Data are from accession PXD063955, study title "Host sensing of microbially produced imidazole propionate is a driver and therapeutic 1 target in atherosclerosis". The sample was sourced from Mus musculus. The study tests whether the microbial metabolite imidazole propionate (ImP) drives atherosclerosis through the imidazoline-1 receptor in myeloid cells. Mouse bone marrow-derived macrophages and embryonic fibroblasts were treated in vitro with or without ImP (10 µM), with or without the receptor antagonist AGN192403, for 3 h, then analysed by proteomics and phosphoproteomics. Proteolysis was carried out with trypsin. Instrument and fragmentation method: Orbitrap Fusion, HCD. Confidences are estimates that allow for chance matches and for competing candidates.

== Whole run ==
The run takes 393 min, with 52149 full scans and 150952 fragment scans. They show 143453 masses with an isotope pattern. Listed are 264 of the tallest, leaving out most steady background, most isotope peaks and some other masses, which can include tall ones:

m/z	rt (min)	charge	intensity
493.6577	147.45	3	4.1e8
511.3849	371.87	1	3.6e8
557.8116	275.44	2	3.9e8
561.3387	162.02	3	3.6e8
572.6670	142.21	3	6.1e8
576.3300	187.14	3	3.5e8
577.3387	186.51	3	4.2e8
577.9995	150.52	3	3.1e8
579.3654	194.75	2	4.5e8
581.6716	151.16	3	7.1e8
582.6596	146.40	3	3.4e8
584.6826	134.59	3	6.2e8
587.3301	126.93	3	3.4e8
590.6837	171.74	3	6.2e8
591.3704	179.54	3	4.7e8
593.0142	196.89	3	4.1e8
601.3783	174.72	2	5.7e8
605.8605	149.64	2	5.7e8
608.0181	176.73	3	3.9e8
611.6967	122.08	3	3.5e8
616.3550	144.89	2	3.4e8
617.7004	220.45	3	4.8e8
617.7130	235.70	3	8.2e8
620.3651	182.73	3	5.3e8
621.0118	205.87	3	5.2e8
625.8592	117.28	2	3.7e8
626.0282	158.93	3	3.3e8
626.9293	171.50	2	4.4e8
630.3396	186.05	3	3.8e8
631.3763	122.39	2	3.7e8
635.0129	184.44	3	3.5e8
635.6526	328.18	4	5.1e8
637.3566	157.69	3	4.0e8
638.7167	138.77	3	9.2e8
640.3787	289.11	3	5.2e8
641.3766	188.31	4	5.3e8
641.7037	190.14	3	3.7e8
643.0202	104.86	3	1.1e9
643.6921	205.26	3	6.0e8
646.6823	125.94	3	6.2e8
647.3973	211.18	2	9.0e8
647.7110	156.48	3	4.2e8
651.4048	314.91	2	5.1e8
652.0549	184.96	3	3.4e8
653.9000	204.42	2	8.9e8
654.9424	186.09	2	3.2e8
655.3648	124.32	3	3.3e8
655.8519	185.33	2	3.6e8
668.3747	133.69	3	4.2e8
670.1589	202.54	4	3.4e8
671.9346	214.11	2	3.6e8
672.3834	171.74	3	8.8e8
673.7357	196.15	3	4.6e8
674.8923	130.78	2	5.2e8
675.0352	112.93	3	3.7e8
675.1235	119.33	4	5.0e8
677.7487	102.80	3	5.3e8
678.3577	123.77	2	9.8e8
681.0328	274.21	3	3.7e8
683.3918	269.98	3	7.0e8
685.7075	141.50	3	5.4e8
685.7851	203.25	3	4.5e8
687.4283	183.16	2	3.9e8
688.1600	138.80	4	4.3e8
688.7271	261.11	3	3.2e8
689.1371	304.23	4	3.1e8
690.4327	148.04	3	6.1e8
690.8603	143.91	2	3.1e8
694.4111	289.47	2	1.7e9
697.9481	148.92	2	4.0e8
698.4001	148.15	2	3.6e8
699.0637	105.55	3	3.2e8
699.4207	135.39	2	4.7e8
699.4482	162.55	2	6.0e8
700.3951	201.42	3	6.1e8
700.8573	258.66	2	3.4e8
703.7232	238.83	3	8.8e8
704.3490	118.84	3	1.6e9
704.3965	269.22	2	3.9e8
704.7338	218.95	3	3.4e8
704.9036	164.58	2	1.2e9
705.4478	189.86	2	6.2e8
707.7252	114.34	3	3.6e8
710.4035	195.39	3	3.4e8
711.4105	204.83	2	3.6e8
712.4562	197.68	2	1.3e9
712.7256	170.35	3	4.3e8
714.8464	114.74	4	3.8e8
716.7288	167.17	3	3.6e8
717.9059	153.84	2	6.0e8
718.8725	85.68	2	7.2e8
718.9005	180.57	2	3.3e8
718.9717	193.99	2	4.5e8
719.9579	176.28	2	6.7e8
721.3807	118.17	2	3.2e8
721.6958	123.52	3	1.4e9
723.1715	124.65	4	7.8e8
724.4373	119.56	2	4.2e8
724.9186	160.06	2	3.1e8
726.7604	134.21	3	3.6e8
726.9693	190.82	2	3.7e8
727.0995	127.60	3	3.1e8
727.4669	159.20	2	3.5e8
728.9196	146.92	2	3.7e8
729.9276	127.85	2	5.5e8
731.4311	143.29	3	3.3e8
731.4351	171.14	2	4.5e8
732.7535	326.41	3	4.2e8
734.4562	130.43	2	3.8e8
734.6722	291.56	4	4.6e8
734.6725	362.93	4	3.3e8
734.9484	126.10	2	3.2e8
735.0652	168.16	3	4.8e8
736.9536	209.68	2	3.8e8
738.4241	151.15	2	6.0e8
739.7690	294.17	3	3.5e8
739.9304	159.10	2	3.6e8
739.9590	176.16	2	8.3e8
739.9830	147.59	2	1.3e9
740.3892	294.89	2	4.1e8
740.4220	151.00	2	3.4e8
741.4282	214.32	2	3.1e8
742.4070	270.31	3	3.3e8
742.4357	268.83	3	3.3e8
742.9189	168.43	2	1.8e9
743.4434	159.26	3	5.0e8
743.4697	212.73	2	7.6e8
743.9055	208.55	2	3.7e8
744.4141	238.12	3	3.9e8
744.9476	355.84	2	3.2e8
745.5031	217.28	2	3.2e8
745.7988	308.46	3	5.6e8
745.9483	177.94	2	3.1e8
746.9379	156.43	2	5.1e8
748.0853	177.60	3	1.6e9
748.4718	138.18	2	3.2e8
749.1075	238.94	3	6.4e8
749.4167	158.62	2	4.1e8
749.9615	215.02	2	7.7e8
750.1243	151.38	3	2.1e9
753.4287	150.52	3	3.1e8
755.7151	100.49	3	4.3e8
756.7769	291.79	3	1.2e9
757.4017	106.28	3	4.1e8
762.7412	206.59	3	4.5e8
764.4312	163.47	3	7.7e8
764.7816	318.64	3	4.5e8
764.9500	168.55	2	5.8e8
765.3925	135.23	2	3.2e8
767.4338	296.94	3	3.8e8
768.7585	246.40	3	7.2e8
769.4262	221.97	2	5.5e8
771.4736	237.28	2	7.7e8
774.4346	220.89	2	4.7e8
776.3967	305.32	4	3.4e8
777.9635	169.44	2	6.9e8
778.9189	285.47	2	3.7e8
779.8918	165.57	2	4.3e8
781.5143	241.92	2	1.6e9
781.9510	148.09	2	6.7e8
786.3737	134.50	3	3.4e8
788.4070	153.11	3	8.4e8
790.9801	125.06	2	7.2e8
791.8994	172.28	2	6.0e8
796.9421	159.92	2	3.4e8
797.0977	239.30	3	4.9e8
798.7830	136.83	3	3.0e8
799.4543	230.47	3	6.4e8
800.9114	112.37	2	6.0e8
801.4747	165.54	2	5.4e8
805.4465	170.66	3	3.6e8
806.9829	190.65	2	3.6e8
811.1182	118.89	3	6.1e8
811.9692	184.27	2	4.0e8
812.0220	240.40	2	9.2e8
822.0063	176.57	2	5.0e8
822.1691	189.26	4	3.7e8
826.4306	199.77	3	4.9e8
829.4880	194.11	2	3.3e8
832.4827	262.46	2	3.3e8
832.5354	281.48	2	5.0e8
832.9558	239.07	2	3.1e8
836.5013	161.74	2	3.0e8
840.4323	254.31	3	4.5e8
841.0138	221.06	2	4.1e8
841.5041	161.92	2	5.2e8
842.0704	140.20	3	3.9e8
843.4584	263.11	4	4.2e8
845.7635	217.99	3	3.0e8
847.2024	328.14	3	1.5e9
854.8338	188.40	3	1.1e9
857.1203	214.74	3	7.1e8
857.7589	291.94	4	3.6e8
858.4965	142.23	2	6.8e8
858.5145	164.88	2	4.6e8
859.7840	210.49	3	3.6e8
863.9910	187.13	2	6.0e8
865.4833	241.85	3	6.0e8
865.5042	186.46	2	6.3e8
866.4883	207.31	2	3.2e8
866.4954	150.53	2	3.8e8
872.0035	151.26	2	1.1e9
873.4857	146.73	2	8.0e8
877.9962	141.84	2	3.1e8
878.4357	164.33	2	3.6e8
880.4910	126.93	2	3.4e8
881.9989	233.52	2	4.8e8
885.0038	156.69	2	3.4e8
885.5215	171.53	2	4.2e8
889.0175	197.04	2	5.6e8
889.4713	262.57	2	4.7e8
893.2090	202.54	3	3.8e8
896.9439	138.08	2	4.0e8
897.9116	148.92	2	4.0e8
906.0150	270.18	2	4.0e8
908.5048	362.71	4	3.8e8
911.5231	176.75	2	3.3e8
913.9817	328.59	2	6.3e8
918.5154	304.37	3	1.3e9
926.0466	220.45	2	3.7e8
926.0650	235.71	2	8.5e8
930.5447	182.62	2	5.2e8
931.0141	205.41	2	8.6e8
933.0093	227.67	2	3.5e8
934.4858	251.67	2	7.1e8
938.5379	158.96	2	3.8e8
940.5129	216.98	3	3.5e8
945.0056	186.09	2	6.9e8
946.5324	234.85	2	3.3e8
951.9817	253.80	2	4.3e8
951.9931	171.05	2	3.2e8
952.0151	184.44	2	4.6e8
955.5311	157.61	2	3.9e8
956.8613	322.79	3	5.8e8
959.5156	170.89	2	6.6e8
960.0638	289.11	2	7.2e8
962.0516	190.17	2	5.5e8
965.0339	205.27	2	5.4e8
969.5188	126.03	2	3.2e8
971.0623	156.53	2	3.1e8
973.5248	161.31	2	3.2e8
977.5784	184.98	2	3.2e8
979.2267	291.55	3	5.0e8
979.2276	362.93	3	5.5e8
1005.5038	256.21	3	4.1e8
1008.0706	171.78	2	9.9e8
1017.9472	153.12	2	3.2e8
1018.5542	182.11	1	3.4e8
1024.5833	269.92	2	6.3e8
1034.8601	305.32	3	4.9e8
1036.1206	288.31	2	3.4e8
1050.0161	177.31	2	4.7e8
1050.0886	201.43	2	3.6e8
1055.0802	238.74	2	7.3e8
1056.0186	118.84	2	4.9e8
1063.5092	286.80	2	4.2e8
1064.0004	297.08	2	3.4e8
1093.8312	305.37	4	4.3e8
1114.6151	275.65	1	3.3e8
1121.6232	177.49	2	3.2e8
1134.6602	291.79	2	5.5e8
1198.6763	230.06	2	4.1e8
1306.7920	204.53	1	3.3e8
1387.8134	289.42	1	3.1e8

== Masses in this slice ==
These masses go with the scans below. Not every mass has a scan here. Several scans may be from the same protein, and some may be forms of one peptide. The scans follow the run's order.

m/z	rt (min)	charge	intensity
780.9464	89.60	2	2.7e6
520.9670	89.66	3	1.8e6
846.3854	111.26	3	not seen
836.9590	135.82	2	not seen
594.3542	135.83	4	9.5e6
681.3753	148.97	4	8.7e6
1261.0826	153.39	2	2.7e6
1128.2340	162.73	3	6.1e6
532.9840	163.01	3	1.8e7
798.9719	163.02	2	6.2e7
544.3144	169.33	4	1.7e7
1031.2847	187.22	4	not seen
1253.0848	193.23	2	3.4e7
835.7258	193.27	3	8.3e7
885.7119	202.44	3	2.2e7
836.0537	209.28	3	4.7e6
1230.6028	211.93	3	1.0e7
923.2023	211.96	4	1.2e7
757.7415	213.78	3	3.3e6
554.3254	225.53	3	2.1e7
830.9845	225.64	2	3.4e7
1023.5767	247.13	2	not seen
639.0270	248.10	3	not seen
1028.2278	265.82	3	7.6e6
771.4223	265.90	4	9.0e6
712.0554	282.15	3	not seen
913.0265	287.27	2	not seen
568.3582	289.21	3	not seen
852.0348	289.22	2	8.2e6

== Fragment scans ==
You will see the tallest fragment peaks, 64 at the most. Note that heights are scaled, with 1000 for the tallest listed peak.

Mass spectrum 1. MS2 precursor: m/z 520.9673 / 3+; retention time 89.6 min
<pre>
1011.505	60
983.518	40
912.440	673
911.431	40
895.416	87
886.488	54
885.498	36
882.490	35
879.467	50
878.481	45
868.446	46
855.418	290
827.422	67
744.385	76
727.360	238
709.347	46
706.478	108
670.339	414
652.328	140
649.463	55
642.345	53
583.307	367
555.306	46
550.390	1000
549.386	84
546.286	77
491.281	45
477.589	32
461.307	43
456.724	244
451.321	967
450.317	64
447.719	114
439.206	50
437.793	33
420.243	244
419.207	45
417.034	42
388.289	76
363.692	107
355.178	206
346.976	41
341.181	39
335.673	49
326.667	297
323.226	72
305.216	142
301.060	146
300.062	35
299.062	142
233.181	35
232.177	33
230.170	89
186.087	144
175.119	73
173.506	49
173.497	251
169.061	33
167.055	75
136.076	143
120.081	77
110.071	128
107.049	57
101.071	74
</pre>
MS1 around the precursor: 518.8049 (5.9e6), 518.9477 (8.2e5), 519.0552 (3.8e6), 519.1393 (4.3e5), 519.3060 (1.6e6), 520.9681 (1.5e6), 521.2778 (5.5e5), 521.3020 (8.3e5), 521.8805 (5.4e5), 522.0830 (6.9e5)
Fragment assignments: 451.321: y1, 550.390: y2, 649.463: y3, 706.478: y4, 420.243: b1, 583.307: b2, 670.339: b3, 727.360: b4, 855.418: b5, 912.440: b6, 1011.505: b7, 652.328: b3-H2O, 709.347: b4-H2O, 895.416: b6-NH3, 555.306: a2, 642.345: a3, 827.422: a5, 983.518: a7, 186.087: GQ internal, 101.071: imm(Q), 136.076: imm(Y), 305.216: tag ion
Peptide call: (tmtpro)-DYSGQGVVK(tmtpro)
Reliability: 0.99
From: WD repeat-containing protein 1 (Wdr1, O88342)

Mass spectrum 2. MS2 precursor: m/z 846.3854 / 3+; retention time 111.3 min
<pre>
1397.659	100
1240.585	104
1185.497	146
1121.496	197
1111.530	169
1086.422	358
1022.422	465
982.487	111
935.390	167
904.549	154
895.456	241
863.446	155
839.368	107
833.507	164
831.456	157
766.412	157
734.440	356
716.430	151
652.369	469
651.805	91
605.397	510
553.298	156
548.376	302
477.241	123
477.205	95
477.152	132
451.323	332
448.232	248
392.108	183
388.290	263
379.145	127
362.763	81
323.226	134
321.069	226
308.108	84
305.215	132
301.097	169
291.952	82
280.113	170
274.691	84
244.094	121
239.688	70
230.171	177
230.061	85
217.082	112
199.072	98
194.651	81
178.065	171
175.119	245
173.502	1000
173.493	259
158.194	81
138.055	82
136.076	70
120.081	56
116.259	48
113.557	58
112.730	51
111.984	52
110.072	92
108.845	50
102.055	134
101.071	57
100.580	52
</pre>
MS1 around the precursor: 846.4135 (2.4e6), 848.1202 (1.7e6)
Fragment assignments: 175.119: y1, 839.368: y7, 1086.422: y9, 1185.497: y10, 553.298: b2, 652.369: b3, 766.412: b4, 895.456: b5, 982.487: b6, 1111.530: b7, 935.390: y8-CH4SO, 1022.422: y9-CH4SO, 1121.496: y10-CH4SO, 831.456: b5-CH4SO, 101.071: imm(Q), 102.055: imm(E), 305.215: tag ion
Peptide call: (tmtpro)-M(ox)TVNESEQLVSC(cam)SM(ox)DDTVR
Reliability: 0.99
From: WD repeat-containing protein 1 (Wdr1, O88342)

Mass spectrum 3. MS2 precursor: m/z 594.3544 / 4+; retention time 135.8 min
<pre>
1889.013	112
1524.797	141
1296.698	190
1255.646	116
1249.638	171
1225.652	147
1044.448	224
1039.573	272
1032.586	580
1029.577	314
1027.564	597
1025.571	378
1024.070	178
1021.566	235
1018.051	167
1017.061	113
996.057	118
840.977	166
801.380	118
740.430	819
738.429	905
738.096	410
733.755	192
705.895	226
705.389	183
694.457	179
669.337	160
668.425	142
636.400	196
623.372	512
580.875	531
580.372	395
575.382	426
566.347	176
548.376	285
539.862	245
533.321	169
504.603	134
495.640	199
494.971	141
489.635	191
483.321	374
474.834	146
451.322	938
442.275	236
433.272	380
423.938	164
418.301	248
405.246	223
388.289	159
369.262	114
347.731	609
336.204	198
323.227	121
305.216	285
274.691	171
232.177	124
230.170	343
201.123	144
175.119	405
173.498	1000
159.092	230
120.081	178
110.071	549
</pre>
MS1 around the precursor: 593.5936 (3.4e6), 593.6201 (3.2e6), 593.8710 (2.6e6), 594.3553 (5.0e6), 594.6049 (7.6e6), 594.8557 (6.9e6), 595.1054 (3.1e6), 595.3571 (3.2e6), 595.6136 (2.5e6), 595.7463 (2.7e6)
Fragment assignments: 175.119: y1, 694.457: y3, 347.731: y3++, 405.246: y4++, 1039.573: y6, 1225.652: y7, 1296.698: y8, 705.389: y9++, 1524.797: y10, 418.301: b1, 483.321: b3++, 539.862: b4++, 575.382: b5++, 668.425: b6++, 840.977: b9++, 1021.566: y6-H2O, 159.092: imm(W), 305.216: tag ion, 705.895: y9++ isotope
Peptide call: (tmtpro)-IK(tmtpro)DIAWTEDSK(tmtpro)R
Reliability: 0.99
From: WD repeat-containing protein 1 (Wdr1, O88342)

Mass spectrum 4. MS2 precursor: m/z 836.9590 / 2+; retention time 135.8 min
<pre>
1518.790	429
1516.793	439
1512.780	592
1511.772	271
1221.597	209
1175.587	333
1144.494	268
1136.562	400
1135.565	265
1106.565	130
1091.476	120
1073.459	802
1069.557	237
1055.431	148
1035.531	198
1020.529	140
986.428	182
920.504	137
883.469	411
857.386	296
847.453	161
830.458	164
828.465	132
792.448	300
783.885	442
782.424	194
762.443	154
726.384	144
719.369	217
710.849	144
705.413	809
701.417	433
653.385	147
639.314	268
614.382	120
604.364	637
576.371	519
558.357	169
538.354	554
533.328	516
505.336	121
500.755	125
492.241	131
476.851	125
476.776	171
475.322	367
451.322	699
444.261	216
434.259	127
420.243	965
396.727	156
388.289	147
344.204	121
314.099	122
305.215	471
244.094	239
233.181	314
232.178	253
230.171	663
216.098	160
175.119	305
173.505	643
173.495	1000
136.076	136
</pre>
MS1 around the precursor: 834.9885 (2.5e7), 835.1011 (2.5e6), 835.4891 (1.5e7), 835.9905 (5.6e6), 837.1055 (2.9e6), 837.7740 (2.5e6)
Fragment assignments: 451.322: y1, 538.354: y2, 653.385: y3, 782.424: y4, 883.469: y5, 1069.557: y6, 420.243: b1, 533.328: b2, 604.364: b3, 1020.529: b6, 1135.565: b7, 505.336: a2, 576.371: a3, 305.215: tag ion
Peptide call: (tmtpro)-DIAWTEDSK(tmtpro)
Reliability: 0.99
From: WD repeat-containing protein 1 (Wdr1, O88342)

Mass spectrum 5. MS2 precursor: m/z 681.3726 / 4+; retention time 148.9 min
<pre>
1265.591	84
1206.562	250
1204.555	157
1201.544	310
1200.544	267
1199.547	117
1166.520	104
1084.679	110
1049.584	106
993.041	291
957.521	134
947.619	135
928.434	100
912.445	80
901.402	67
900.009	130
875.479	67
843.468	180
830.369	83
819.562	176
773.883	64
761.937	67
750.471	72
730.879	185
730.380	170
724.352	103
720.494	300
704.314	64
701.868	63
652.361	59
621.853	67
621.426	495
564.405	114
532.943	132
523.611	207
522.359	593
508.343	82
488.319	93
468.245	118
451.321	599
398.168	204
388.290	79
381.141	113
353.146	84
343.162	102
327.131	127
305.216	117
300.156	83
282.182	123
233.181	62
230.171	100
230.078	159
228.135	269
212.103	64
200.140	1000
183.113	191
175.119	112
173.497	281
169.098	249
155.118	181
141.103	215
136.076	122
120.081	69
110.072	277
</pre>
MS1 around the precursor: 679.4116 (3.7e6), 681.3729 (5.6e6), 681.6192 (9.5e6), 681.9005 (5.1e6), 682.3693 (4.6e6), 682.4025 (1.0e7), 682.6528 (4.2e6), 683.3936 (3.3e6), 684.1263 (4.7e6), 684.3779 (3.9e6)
Fragment assignments: 451.321: y1, 522.359: y2, 621.426: y3, 720.494: y4, 819.562: y5, 947.619: y6, 1084.679: y7, 761.937: y11++, 843.468: y12++, 900.009: y13++, 957.521: y14++, 993.041: y15++, 1049.584: y16++, 228.135: b2, 343.162: b3, 200.140: a2, 141.103: PA-CO internal, 169.098: PA internal, 212.103: NP internal, 230.078: DN internal, 282.182: PAI internal, 300.156: IAD internal, 327.131: DNP internal, 398.168: DNPA internal, 468.245: PAIAD internal, 110.072: imm(H), 136.076: imm(Y), 305.216: tag ion
Peptide call: NIDNPAIADIYTEHAHQVVVAK(tmtpro)
Reliability: 0.99
From: WD repeat-containing protein 1 (Wdr1, O88342)

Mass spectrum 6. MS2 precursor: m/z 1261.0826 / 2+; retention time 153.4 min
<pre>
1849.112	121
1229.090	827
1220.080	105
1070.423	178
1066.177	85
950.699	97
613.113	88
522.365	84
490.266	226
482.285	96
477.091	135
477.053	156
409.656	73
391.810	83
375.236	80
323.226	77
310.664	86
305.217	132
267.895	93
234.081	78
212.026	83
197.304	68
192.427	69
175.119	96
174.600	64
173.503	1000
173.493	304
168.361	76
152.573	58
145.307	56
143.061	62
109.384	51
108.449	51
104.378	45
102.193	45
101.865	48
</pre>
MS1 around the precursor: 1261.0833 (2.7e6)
Fragment assignments: 175.119: y1, 375.236: y3, 490.266: y4, 1070.423: y9, 1229.090: parent-CH4SO++, 305.217: tag ion
Peptide call: (tmtpro)-M(ox)TVNESEQLVSC(cam)SMDDTVR
Reliability: 0.60
From: WD repeat-containing protein 1 (Wdr1, O88342), if the peptide is right

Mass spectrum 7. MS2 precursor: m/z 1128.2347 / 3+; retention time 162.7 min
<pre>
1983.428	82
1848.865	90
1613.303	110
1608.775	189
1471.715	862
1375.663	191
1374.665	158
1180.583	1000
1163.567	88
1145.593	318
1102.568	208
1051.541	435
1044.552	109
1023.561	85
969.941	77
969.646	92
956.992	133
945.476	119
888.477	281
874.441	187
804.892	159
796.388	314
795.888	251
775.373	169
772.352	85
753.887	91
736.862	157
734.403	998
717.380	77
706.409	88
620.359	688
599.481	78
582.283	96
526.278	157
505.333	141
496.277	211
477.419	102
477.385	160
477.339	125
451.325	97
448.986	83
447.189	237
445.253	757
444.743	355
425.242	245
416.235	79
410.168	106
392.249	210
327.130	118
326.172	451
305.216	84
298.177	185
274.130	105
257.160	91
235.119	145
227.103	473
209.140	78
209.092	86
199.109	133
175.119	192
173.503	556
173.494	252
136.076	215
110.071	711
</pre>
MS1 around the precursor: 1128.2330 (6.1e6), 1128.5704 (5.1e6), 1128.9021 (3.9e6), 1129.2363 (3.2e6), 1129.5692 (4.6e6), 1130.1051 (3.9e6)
Fragment assignments: 175.119: y1, 445.253: y4, 775.373: y8, 874.441: y9, 945.476: y10, 1044.552: y11, 1145.593: y12, 1374.665: y15, 1471.715: y16, 1608.775: y17, 804.892: y17++, 392.249: b1, 505.333: b2, 620.359: b3, 734.403: b4, 888.477: b6, 1051.541: b7, 1180.583: b8, 257.160: y2-NH3, 795.888: y17-H2O++, 717.380: b4-NH3, 1163.567: b8-NH3, 477.339: a2, 706.409: a4, 199.109: EP-CO internal, 209.092: EP-H2O internal, 227.103: EP internal, 235.119: HP internal, 326.172: PEV internal, 327.130: DNP internal, 425.242: PEVV internal, 447.189: PGYE internal, 496.277: PEVVA internal, 110.071: imm(H), 136.076: imm(Y), 305.216: tag ion, 796.388: y17-H2O++ isotope, 1375.663: y15 isotope
Peptide call: (tmtpro)-SIDNPGYEPEVVAVHPGGDTVAVGGTDGNVR
Reliability: 0.99
From: WD repeat-containing protein 1 (Wdr1, O88342)

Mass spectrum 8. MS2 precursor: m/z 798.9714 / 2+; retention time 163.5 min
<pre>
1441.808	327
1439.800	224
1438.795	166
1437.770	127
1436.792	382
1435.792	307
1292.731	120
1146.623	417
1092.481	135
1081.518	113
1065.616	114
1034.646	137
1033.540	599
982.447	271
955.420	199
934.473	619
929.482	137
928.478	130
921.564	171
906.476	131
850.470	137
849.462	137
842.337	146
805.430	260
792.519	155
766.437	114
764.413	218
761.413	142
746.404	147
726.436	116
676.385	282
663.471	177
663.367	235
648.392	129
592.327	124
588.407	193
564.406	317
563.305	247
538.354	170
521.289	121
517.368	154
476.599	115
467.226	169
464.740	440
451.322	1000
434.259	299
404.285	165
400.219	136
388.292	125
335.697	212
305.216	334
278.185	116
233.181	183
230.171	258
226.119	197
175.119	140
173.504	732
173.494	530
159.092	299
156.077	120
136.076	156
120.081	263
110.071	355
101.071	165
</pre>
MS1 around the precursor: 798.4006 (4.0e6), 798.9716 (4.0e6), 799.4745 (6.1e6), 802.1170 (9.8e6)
Fragment assignments: 451.322: y1, 564.406: y2, 663.471: y3, 792.519: y4, 921.564: y5, 1034.646: y6, 434.259: b1, 563.305: b2, 676.385: b3, 805.430: b4, 934.473: b5, 1033.540: b6, 1146.623: b7, 648.392: a3, 906.476: a5, 305.216: tag ion
Peptide call: (tmtpro)-EELEEVIK(tmtpro)
Reliability: 0.95
From: Proteasome subunit alpha type-5 (Psma5, Q9Z2U1) (or a close relative)

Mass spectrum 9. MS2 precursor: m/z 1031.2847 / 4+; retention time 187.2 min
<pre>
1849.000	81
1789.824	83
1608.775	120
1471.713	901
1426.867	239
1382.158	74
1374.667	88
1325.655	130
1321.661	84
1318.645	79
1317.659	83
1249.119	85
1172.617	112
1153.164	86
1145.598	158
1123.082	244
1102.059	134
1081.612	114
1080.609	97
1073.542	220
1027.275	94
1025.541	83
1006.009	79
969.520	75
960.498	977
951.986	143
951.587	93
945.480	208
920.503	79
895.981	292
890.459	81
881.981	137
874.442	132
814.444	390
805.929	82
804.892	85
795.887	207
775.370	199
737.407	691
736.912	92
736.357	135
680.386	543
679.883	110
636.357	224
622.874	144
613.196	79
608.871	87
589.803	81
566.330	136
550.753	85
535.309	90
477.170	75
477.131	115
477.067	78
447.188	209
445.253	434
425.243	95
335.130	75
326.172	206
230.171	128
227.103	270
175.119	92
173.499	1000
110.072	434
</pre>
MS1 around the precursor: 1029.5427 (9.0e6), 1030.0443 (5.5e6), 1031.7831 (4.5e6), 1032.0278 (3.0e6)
Compared with scan 7, the neutral mass is about 739.43 Da heavier. The peaks in common include scan 7's y8, y9, y10, y12, y15, y16, y17 and y17++.
Fragment assignments: 175.119: y1, 445.253: y4, 775.370: y8, 874.442: y9, 945.480: y10, 1145.598: y12, 1317.659: y14, 1374.667: y15, 1471.713: y16, 736.357: y16++, 1608.775: y17, 804.892: y17++, 1102.059: y23++, 1382.158: y28++, 566.330: b4++, 622.874: b5++, 680.386: b6++, 737.407: b7++, 814.444: b9++, 895.981: b10++, 960.498: b11++, 1073.542: b13++, 1123.082: b14++, 1172.617: b15++, 795.887: y17-H2O++, 805.929: b9-NH3++, 951.986: b11-NH3++, 227.103: EP internal, 326.172: PEV internal, 425.243: PEVV internal, 447.188: PGYE internal, 110.072: imm(H)
Peptide call: (tmtpro)-K(tmtpro)C(cam)FSIDNPGYEPEVVAVHPGGDTVAVGGTDGNVR
Reliability: 0.90
From: WD repeat-containing protein 1 (Wdr1, O88342)

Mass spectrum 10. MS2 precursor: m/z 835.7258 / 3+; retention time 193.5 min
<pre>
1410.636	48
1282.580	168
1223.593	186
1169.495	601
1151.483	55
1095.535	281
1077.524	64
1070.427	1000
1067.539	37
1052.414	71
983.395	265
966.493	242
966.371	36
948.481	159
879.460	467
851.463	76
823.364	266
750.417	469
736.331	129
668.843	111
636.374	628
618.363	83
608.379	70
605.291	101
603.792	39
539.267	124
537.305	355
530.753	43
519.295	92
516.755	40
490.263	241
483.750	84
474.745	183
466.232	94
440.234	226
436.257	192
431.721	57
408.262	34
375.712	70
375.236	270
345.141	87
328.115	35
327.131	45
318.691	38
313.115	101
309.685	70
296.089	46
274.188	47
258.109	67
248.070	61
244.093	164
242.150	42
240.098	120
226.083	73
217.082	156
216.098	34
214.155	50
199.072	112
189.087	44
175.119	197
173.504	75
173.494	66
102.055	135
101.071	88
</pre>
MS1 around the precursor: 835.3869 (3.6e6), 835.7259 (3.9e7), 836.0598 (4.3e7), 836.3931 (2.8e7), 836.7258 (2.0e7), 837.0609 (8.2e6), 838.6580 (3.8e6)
Fragment assignments: 175.119: y1, 274.188: y2, 375.236: y3, 490.263: y4, 605.291: y5, 736.331: y6, 823.364: y7, 983.395: y8, 1070.427: y9, 1169.495: y10, 1282.580: y11, 1410.636: y12, 436.257: b1, 537.305: b2, 636.374: b3, 750.417: b4, 879.460: b5, 966.493: b6, 1095.535: b7, 1223.593: b8, 966.371: y8-NH3, 1052.414: y9-H2O, 1151.483: y10-H2O, 519.295: b2-H2O, 618.363: b3-H2O, 948.481: b6-H2O, 1077.524: b7-H2O, 408.262: a1, 608.379: a3, 851.463: a5, 1067.539: a7, 189.087: ES-CO internal, 199.072: ES-H2O internal, 214.155: QL-CO internal, 216.098: NE-CO internal, 217.082: ES internal, 226.083: NE-H2O internal, 240.098: EQ-H2O internal, 242.150: QL internal, 244.093: NE internal, 248.070: SC(cam) internal, 258.109: EQ internal, 327.131: SEQ-H2O internal, 345.141: SEQ internal, 101.071: imm(Q), 102.055: imm(E)
Peptide call: (tmtpro)-MTVNESEQLVSC(cam)SMDDTVR
Reliability: 0.99
From: WD repeat-containing protein 1 (Wdr1, O88342)

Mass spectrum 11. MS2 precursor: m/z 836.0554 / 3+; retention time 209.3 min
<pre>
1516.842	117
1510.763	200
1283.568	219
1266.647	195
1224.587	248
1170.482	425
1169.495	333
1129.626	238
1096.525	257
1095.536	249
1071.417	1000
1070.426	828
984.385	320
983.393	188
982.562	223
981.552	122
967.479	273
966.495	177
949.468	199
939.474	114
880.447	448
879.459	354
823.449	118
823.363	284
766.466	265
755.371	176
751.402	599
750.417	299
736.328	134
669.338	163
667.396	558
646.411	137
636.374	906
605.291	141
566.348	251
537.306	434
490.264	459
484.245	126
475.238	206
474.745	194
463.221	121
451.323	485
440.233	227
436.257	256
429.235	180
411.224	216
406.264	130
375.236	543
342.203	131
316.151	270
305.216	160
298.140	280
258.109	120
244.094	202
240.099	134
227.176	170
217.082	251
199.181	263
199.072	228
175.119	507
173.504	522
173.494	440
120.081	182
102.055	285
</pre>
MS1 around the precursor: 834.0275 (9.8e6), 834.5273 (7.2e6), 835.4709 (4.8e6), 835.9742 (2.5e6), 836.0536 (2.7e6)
Relative to scan 10, this peptide measures about 0.99 Da heavier. Recurring here: scan 10's y3, y4, y5, y6, y7, y8, y9 and y10. Shifted by that mass: that scan's b4 to 751.402, b5 to 880.447, b6 to 967.479, b7 to 1096.525, b8 to 1224.587.
Fragment assignments: 175.119: y1, 375.236: y3, 490.264: y4, 605.291: y5, 736.328: y6, 823.363: y7, 983.393: y8, 1070.426: y9, 1169.495: y10, 436.257: b1, 537.306: b2, 636.374: b3, 751.402: b4, 880.447: b5, 967.479: b6, 1096.525: b7, 1224.587: b8, 949.468: b6-H2O, 298.140: TVN(deam)-H2O internal, 316.151: TVN(deam) internal, 102.055: imm(E), 305.216: tag ion
Peptide call: (tmtpro)-MTVN(deam)ESEQLVSC(cam)SMDDTVR
Reliability: 0.70
Alternatives: (tmtpro)-MTVNESEQ(deam)LVSC(cam)SMDDTVR (prob. 0.15)
Localization is not certain.
From: WD repeat-containing protein 1 (Wdr1, O88342)

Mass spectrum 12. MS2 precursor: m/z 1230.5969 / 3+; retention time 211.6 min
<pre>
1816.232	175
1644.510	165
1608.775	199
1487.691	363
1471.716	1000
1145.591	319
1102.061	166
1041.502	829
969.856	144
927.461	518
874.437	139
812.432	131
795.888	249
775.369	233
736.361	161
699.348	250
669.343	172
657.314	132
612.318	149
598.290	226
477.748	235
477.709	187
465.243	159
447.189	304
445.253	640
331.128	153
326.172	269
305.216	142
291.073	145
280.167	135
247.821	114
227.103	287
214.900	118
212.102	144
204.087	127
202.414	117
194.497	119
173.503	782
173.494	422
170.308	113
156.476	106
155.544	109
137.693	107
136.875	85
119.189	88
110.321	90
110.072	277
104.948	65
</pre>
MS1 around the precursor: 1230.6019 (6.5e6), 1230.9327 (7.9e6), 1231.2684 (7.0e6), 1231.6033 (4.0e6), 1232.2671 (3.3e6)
Compared with scan 7, the neutral mass is about 307.09 Da heavier. Shared peaks include scan 7's y4, y8, y9, y12, y16 and y17. Moved by the same mass: that scan's b1 to 699.348 (b3 here), b2 to 812.432 (b4 here), b3 to 927.461 (b5 here), b4 to 1041.502 (b6 here), b8 to 1487.691 (b10 here).
Fragment assignments: 445.253: y4, 775.369: y8, 874.437: y9, 1145.591: y12, 1471.716: y16, 736.361: y16++, 1608.775: y17, 1102.061: y23++, 465.243: b1, 612.318: b2, 699.348: b3, 812.432: b4, 927.461: b5, 1041.502: b6, 1487.691: b10, 795.888: y17-H2O++, 212.102: NP internal, 227.103: EP internal, 326.172: PEV internal, 331.128: GGDT internal, 447.189: PGYE internal, 110.072: imm(H), 305.216: tag ion
Peptide call: (tmtpro)-C(cam)FSIDNPGYEPEVVAVHPGGDTVAVGGTDGNVR
Reliability: 0.90
From: WD repeat-containing protein 1 (Wdr1, O88342)

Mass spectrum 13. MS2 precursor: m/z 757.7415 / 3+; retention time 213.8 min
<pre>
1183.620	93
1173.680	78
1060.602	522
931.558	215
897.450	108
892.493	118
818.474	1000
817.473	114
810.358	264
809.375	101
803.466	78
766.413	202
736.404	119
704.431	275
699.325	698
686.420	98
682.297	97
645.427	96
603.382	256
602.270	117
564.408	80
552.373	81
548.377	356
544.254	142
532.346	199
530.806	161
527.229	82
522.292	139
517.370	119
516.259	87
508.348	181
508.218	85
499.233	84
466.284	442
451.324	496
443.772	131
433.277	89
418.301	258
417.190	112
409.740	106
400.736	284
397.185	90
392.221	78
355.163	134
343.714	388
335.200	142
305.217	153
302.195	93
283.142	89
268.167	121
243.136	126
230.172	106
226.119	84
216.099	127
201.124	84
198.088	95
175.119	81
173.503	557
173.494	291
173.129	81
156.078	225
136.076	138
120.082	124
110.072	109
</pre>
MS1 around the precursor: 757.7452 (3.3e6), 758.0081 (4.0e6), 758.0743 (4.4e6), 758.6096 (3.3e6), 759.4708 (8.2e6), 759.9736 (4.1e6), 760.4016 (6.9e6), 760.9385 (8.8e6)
Fragment assignments: 156.078: y1, 417.190: y3, 602.270: y5, 699.325: y6, 418.301: b1, 532.346: b2, 603.382: b3, 704.431: b4, 818.474: b5, 931.558: b6, 1060.602: b7, 1173.680: b8, 682.297: y6-NH3, 810.358: y7-NH3, 686.420: b4-H2O, 283.142: QPG internal, 397.185: PGQN internal, 544.254: PGQNF internal, 110.072: imm(H), 120.082: imm(F), 305.217: tag ion
Peptide call: (tmtpro)-LNATNIELATVQPGQNFH
Reliability: 0.99
From: Proteasome subunit alpha type-5 (Psma5, Q9Z2U1)

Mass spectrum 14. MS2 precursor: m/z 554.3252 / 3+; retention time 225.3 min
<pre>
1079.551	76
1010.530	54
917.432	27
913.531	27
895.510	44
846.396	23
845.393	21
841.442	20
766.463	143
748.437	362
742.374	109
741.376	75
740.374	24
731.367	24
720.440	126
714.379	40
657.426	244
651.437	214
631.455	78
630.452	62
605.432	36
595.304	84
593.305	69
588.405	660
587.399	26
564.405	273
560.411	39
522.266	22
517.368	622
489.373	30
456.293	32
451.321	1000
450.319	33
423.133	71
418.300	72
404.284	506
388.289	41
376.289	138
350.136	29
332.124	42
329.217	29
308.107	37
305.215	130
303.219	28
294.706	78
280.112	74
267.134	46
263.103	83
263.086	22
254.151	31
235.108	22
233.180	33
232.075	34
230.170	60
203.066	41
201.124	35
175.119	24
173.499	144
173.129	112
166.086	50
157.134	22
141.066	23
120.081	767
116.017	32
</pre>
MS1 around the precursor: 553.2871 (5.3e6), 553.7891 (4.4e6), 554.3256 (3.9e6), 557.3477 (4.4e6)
Fragment assignments: 451.321: y1, 564.405: y2, 651.437: y3, 766.463: y4, 913.531: y5, 404.284: b1, 517.368: b2, 588.405: b3, 748.437: b4, 895.510: b5, 1010.530: b6, 1079.551: b7-H2O, 376.289: a1, 489.373: a2, 560.411: a3, 720.440: a4, 173.129: SL-CO internal, 201.124: SL internal, 203.066: DS internal, 232.075: AC(cam) internal, 235.108: FD-CO internal, 263.103: FD internal, 280.112: C(cam)F-CO internal, 308.107: C(cam)F internal, 332.124: FDS-H2O internal, 350.136: FDS internal, 423.133: C(cam)FD internal, 120.081: imm(F), 305.215: tag ion
Peptide call: (tmtpro)-VIAC(cam)FDSLK(tmtpro)
Reliability: 0.99
From: Muscleblind-like protein 1 (Mbnl1, Q9JKP5) (or a close relative)

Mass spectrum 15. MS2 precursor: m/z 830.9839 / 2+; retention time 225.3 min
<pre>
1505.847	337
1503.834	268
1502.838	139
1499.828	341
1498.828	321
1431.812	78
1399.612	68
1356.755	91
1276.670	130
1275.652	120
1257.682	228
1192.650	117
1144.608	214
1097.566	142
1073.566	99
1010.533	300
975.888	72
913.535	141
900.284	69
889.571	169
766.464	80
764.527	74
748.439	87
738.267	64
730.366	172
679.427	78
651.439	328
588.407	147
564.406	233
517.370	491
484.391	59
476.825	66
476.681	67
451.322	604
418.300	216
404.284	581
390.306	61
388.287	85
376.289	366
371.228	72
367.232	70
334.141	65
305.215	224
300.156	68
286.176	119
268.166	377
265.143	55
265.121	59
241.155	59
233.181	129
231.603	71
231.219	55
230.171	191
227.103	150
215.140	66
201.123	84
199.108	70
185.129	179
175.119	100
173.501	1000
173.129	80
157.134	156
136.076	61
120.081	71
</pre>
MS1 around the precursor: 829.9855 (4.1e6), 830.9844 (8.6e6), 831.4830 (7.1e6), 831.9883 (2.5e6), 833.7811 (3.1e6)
The same neutral mass as scan 14, in a different charge state and at about the same time. The peaks in common include scan 14's b3, b4, b6, y1, y2, y3, y4 and y5.
Fragment assignments: 451.322: y1, 564.406: y2, 651.439: y3, 766.464: y4, 913.535: y5, 1073.566: y6, 1144.608: y7, 1257.682: y8, 404.284: b1, 517.370: b2, 588.407: b3, 748.439: b4, 1010.533: b6, 1097.566: b7, 1192.650: b8-H2O, 376.289: a1, 120.081: imm(F), 305.215: tag ion
Peptide call: (tmtpro)-VIAC(cam)FDSLK(tmtpro)
Reliability: 0.99
From: Muscleblind-like protein 1 (Mbnl1, Q9JKP5) (or a close relative)

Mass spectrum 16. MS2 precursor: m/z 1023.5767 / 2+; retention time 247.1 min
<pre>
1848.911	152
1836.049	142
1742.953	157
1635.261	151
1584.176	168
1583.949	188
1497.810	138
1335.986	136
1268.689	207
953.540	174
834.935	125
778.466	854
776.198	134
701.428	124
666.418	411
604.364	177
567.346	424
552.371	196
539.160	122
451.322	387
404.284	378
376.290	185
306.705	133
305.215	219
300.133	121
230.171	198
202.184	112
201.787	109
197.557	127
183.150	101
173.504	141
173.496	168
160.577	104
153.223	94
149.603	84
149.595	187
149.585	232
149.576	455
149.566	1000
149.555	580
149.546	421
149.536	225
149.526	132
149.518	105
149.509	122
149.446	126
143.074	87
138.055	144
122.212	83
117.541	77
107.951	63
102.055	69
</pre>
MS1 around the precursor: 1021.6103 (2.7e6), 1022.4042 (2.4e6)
Fragment assignments: 451.322: y1, 552.371: y2, 778.466: y4, 404.284: b1, 567.346: b2, 666.418: b3, 953.540: b5, 1268.689: b8, 376.290: a1, 102.055: imm(E), 305.215: tag ion
Peptide call: (tmtpro)-VYVWTLSDPETK(tmtpro)
Reliability: 0.99
From: WD repeat-containing protein 1 (Wdr1, O88342)

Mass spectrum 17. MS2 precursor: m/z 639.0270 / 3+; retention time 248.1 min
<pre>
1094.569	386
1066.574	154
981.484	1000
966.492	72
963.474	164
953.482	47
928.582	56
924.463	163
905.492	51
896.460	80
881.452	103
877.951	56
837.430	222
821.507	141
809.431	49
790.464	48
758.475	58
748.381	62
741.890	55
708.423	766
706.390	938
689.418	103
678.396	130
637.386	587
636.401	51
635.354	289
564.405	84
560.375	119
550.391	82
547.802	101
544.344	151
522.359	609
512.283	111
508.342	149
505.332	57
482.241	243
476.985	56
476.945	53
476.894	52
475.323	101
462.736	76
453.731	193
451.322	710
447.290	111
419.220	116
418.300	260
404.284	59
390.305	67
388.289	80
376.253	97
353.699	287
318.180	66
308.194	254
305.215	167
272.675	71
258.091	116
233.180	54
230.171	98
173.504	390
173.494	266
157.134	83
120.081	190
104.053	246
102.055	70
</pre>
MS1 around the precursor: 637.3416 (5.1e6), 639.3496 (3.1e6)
Fragment assignments: 451.322: y1, 522.359: y2, 637.386: y3, 708.423: y4, 821.507: y5, 418.300: b1, 475.323: b2, 635.354: b3, 706.390: b4, 837.430: b5, 924.463: b6, 981.484: b7, 1094.569: b8, 505.332: y2-NH3, 963.474: b7-H2O, 390.305: a1, 678.396: a4, 809.431: a5, 1066.574: a8, 104.053: imm(M), 305.215: tag ion
Peptide call: (tmtpro)-IGC(cam)AMSGLIADAK(tmtpro)
Reliability: 0.99
From: Proteasome subunit alpha type-5 (Psma5, Q9Z2U1)

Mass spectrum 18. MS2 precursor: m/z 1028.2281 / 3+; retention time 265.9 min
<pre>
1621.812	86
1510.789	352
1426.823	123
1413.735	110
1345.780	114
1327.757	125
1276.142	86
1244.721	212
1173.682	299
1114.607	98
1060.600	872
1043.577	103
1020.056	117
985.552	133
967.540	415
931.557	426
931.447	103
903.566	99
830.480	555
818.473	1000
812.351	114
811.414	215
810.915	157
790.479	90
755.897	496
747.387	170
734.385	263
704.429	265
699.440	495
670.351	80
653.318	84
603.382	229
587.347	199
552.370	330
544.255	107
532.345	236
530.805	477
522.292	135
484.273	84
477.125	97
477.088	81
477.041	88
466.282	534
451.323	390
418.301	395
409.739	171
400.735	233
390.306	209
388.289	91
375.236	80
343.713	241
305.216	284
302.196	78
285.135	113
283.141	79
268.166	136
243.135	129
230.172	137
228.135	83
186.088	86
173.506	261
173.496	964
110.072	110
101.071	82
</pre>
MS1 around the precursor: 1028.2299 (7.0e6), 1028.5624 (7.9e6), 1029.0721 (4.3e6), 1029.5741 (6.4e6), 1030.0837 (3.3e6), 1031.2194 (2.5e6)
Compared with scan 13, the neutral mass is about 811.46 Da heavier. Shared peaks include scan 13's b1, b2, b3, b4, b5, b6, b7 and b8. Shifted by that mass: that scan's y1 to 967.540 (y5 here), y5 to 1413.735 (y9 here), y6 to 1510.789 (y10 here).
Fragment assignments: 451.323: y1, 552.370: y2, 699.440: y3, 830.480: y4, 967.540: y5, 484.273: y5++, 1114.607: y6, 1413.735: y9, 1510.789: y10, 755.897: y10++, 418.301: b1, 532.345: b2, 603.382: b3, 704.429: b4, 818.473: b5, 931.557: b6, 1060.600: b7, 1173.682: b8, 1244.721: b9, 1345.780: b10, 670.351: y8-NH3++, 747.387: y10-NH3++, 1621.812: y11-NH3, 810.915: y11-H2O++, 811.414: y11-NH3++, 1043.577: b7-NH3, 1327.757: b10-H2O, 1426.823: b11-H2O, 390.306: a1, 790.479: a5, 903.566: a6, 186.088: NA internal, 228.135: NI internal, 243.135: IE internal, 283.141: QPG internal, 285.135: FH internal, 544.255: PGQNF internal, 101.071: imm(Q), 110.072: imm(H), 305.216: tag ion
Peptide call: (tmtpro)-LNATNIELATVQPGQNFHMFTK(tmtpro)
Reliability: 0.99
From: Proteasome subunit alpha type-5 (Psma5, Q9Z2U1)

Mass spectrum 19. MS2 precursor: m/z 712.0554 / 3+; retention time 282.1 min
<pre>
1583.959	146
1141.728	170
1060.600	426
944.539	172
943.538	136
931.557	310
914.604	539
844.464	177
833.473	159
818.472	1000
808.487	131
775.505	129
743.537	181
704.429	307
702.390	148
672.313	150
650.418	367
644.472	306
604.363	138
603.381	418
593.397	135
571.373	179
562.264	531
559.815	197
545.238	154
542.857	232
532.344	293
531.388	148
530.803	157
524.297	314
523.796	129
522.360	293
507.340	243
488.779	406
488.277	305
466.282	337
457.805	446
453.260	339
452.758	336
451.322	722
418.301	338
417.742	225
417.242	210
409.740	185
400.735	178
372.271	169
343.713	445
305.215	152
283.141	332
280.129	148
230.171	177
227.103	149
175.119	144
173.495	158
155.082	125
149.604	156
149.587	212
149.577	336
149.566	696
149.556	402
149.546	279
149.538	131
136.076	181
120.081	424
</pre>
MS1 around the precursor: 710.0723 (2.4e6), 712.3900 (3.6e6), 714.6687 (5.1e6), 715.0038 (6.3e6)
Compared with scan 13, the neutral mass is about 137.06 Da lighter. The peaks in common include scan 13's b1, b2, b3, b4, b5, b6 and b7. Moved by the same mass: that scan's y3 to 280.129 (y2 here), y6 to 562.264 (y5 here).
Fragment assignments: 280.129: y2, 562.264: y5, 418.301: b1, 532.344: b2, 603.381: b3, 704.429: b4, 818.472: b5, 931.557: b6, 1060.600: b7, 545.238: y5-NH3, 283.141: QPG internal, 120.081: imm(F), 305.215: tag ion
Peptide call: (tmtpro)-LNATNIELATVQPGQNF
Reliability: 0.99
From: Proteasome subunit alpha type-5 (Psma5, Q9Z2U1)

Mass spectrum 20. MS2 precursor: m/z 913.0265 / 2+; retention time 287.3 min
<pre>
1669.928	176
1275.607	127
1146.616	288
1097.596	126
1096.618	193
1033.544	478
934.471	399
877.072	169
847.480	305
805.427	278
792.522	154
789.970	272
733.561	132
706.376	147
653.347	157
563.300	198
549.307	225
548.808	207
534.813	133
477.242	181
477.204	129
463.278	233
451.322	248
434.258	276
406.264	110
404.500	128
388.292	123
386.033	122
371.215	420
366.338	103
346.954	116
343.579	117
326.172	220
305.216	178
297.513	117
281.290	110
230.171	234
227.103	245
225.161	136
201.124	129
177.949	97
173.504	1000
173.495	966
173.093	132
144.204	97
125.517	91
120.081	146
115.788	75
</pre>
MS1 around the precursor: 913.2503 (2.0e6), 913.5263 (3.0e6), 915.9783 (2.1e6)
Relative to scan 8, the neutral mass is about 228.11 Da heavier. Recurring here: that scan's b1, b2, b4, b5, b6 and b7. Shifted by that mass: that scan's y2 to 792.522 (y4 here).
Fragment assignments: 792.522: y4, 434.258: b1, 563.300: b2, 805.427: b4, 934.471: b5, 1033.544: b6, 1146.616: b7, 789.970: b8++, 847.480: b9++, 406.264: a1, 305.216: tag ion
Peptide call: (tmtpro)-EELEEVIK(tmtpro)DI
Reliability: 0.99
From: Proteasome subunit alpha type-5 (Psma5, Q9Z2U1)

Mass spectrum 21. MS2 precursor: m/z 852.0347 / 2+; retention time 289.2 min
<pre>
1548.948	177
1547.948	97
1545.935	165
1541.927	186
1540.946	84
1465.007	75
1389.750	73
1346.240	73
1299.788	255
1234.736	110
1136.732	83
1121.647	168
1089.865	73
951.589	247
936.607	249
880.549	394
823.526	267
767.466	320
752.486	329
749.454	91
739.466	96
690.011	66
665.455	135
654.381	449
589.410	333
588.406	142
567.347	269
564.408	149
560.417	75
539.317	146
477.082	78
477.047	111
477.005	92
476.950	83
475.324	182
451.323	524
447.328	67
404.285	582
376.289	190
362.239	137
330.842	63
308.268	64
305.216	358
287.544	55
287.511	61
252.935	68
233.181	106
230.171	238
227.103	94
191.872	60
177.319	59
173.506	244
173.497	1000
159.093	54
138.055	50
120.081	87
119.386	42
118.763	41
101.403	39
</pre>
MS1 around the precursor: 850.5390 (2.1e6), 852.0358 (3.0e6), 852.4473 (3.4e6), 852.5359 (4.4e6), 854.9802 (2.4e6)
Fragment assignments: 451.323: y1, 564.408: y2, 665.455: y3, 752.486: y4, 823.526: y5, 936.607: y6, 1136.732: y8, 1299.788: y9, 404.285: b1, 567.347: b2, 654.381: b3, 767.466: b4, 880.549: b5, 951.589: b6, 749.454: b4-H2O, 1121.647: b8-H2O, 1234.736: b9-H2O, 376.289: a1, 739.466: a4, 305.216: tag ion
Peptide call: (tmtpro)-VYSILASTLK(tmtpro)
Reliability: 0.99
From: WD repeat-containing protein 1 (Wdr1, O88342)

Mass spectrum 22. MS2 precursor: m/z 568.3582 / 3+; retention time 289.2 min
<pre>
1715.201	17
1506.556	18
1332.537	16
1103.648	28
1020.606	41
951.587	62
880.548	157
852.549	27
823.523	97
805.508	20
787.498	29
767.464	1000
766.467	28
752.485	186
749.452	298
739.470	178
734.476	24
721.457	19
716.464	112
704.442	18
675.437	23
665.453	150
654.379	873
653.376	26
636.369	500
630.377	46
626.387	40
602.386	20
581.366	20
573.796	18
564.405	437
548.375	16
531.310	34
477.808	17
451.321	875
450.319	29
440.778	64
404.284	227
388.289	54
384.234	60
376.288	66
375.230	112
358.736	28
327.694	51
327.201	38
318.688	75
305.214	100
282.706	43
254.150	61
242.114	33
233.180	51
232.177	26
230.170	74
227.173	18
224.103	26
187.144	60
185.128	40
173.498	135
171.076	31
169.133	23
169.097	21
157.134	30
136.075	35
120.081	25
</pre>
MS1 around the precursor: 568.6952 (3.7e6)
The same neutral mass as scan 21, at another charge and at about the same time. Shared peaks include that scan's b4, b5, b6, y1, y2, y3, y4 and y5.
Fragment assignments: 451.321: y1, 564.405: y2, 282.706: y2++, 665.453: y3, 752.485: y4, 823.523: y5, 404.284: b1, 654.379: b3, 767.464: b4, 880.548: b5, 951.587: b6, 734.476: y4-H2O, 805.508: y5-H2O, 636.369: b3-H2O, 749.452: b4-H2O, 1020.606: b7-H2O, 376.288: a1, 626.387: a3, 739.470: a4, 852.549: a5, 157.134: LA-CO internal, 185.128: LA internal, 136.075: imm(Y), 305.214: tag ion
Peptide call: (tmtpro)-VYSILASTLK(tmtpro)
Reliability: 0.99
From: WD repeat-containing protein 1 (Wdr1, O88342)

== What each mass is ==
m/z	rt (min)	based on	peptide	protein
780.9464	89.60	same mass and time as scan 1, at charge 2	(tmtpro)-DYSGQGVVK(tmtpro)	Wdr1
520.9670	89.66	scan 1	(tmtpro)-DYSGQGVVK(tmtpro)	Wdr1
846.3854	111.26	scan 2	(tmtpro)-M(ox)TVNESEQLVSC(cam)SM(ox)DDTVR	Wdr1
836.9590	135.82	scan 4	(tmtpro)-DIAWTEDSK(tmtpro)	Wdr1
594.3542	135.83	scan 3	(tmtpro)-IK(tmtpro)DIAWTEDSK(tmtpro)R	Wdr1
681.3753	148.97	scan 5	NIDNPAIADIYTEHAHQVVVAK(tmtpro)	Wdr1
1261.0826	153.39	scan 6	(tmtpro)-M(ox)TVNESEQLVSC(cam)SMDDTVR (uncertain)	Wdr1, if the peptide is right
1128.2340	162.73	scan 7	(tmtpro)-SIDNPGYEPEVVAVHPGGDTVAVGGTDGNVR	Wdr1
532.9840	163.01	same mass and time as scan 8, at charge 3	(tmtpro)-EELEEVIK(tmtpro)	Psma5 (or a close relative)
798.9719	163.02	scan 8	(tmtpro)-EELEEVIK(tmtpro)	Psma5 (or a close relative)
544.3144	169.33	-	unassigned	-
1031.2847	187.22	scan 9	(tmtpro)-K(tmtpro)C(cam)FSIDNPGYEPEVVAVHPGGDTVAVGGTDGNVR	Wdr1
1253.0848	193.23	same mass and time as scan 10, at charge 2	(tmtpro)-MTVNESEQLVSC(cam)SMDDTVR	Wdr1
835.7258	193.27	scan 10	(tmtpro)-MTVNESEQLVSC(cam)SMDDTVR	Wdr1
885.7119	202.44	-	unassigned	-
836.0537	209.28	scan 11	(tmtpro)-MTVN(deam)ESEQLVSC(cam)SMDDTVR (site uncertain)	Wdr1
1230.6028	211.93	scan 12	(tmtpro)-C(cam)FSIDNPGYEPEVVAVHPGGDTVAVGGTDGNVR	Wdr1
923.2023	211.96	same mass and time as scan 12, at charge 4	(tmtpro)-C(cam)FSIDNPGYEPEVVAVHPGGDTVAVGGTDGNVR	Wdr1
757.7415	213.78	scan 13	(tmtpro)-LNATNIELATVQPGQNFH	Psma5
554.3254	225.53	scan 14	(tmtpro)-VIAC(cam)FDSLK(tmtpro)	Mbnl1 (or a close relative)
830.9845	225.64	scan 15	(tmtpro)-VIAC(cam)FDSLK(tmtpro)	Mbnl1 (or a close relative)
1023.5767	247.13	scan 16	(tmtpro)-VYVWTLSDPETK(tmtpro)	Wdr1
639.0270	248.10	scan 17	(tmtpro)-IGC(cam)AMSGLIADAK(tmtpro)	Psma5
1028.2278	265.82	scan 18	(tmtpro)-LNATNIELATVQPGQNFHMFTK(tmtpro)	Psma5
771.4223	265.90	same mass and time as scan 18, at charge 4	(tmtpro)-LNATNIELATVQPGQNFHMFTK(tmtpro)	Psma5
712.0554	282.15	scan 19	(tmtpro)-LNATNIELATVQPGQNF	Psma5
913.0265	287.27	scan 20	(tmtpro)-EELEEVIK(tmtpro)DI	Psma5
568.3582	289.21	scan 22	(tmtpro)-VYSILASTLK(tmtpro)	Wdr1
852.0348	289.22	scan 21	(tmtpro)-VYSILASTLK(tmtpro)	Wdr1

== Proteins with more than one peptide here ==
- Scans 1, 2, 3, 4, 5, 7, 9, 10, 11, 12, 16, 21 and 22: 10 peptides of WD repeat-containing protein 1 (Wdr1, O88342). These scans cover residues 44-65, 105-116, 371-389, 397-405, 437-480 and 556-567 of its 606 residues. Scan 6 may belong here too.
- Scans 8, 13, 17, 18, 19 and 20: 6 peptides of Proteasome subunit alpha type-5 (Psma5, Q9Z2U1). These scans cover residues 74-86 and 210-241 of its 241 residues. 1 of the peptides could also come from a close relative.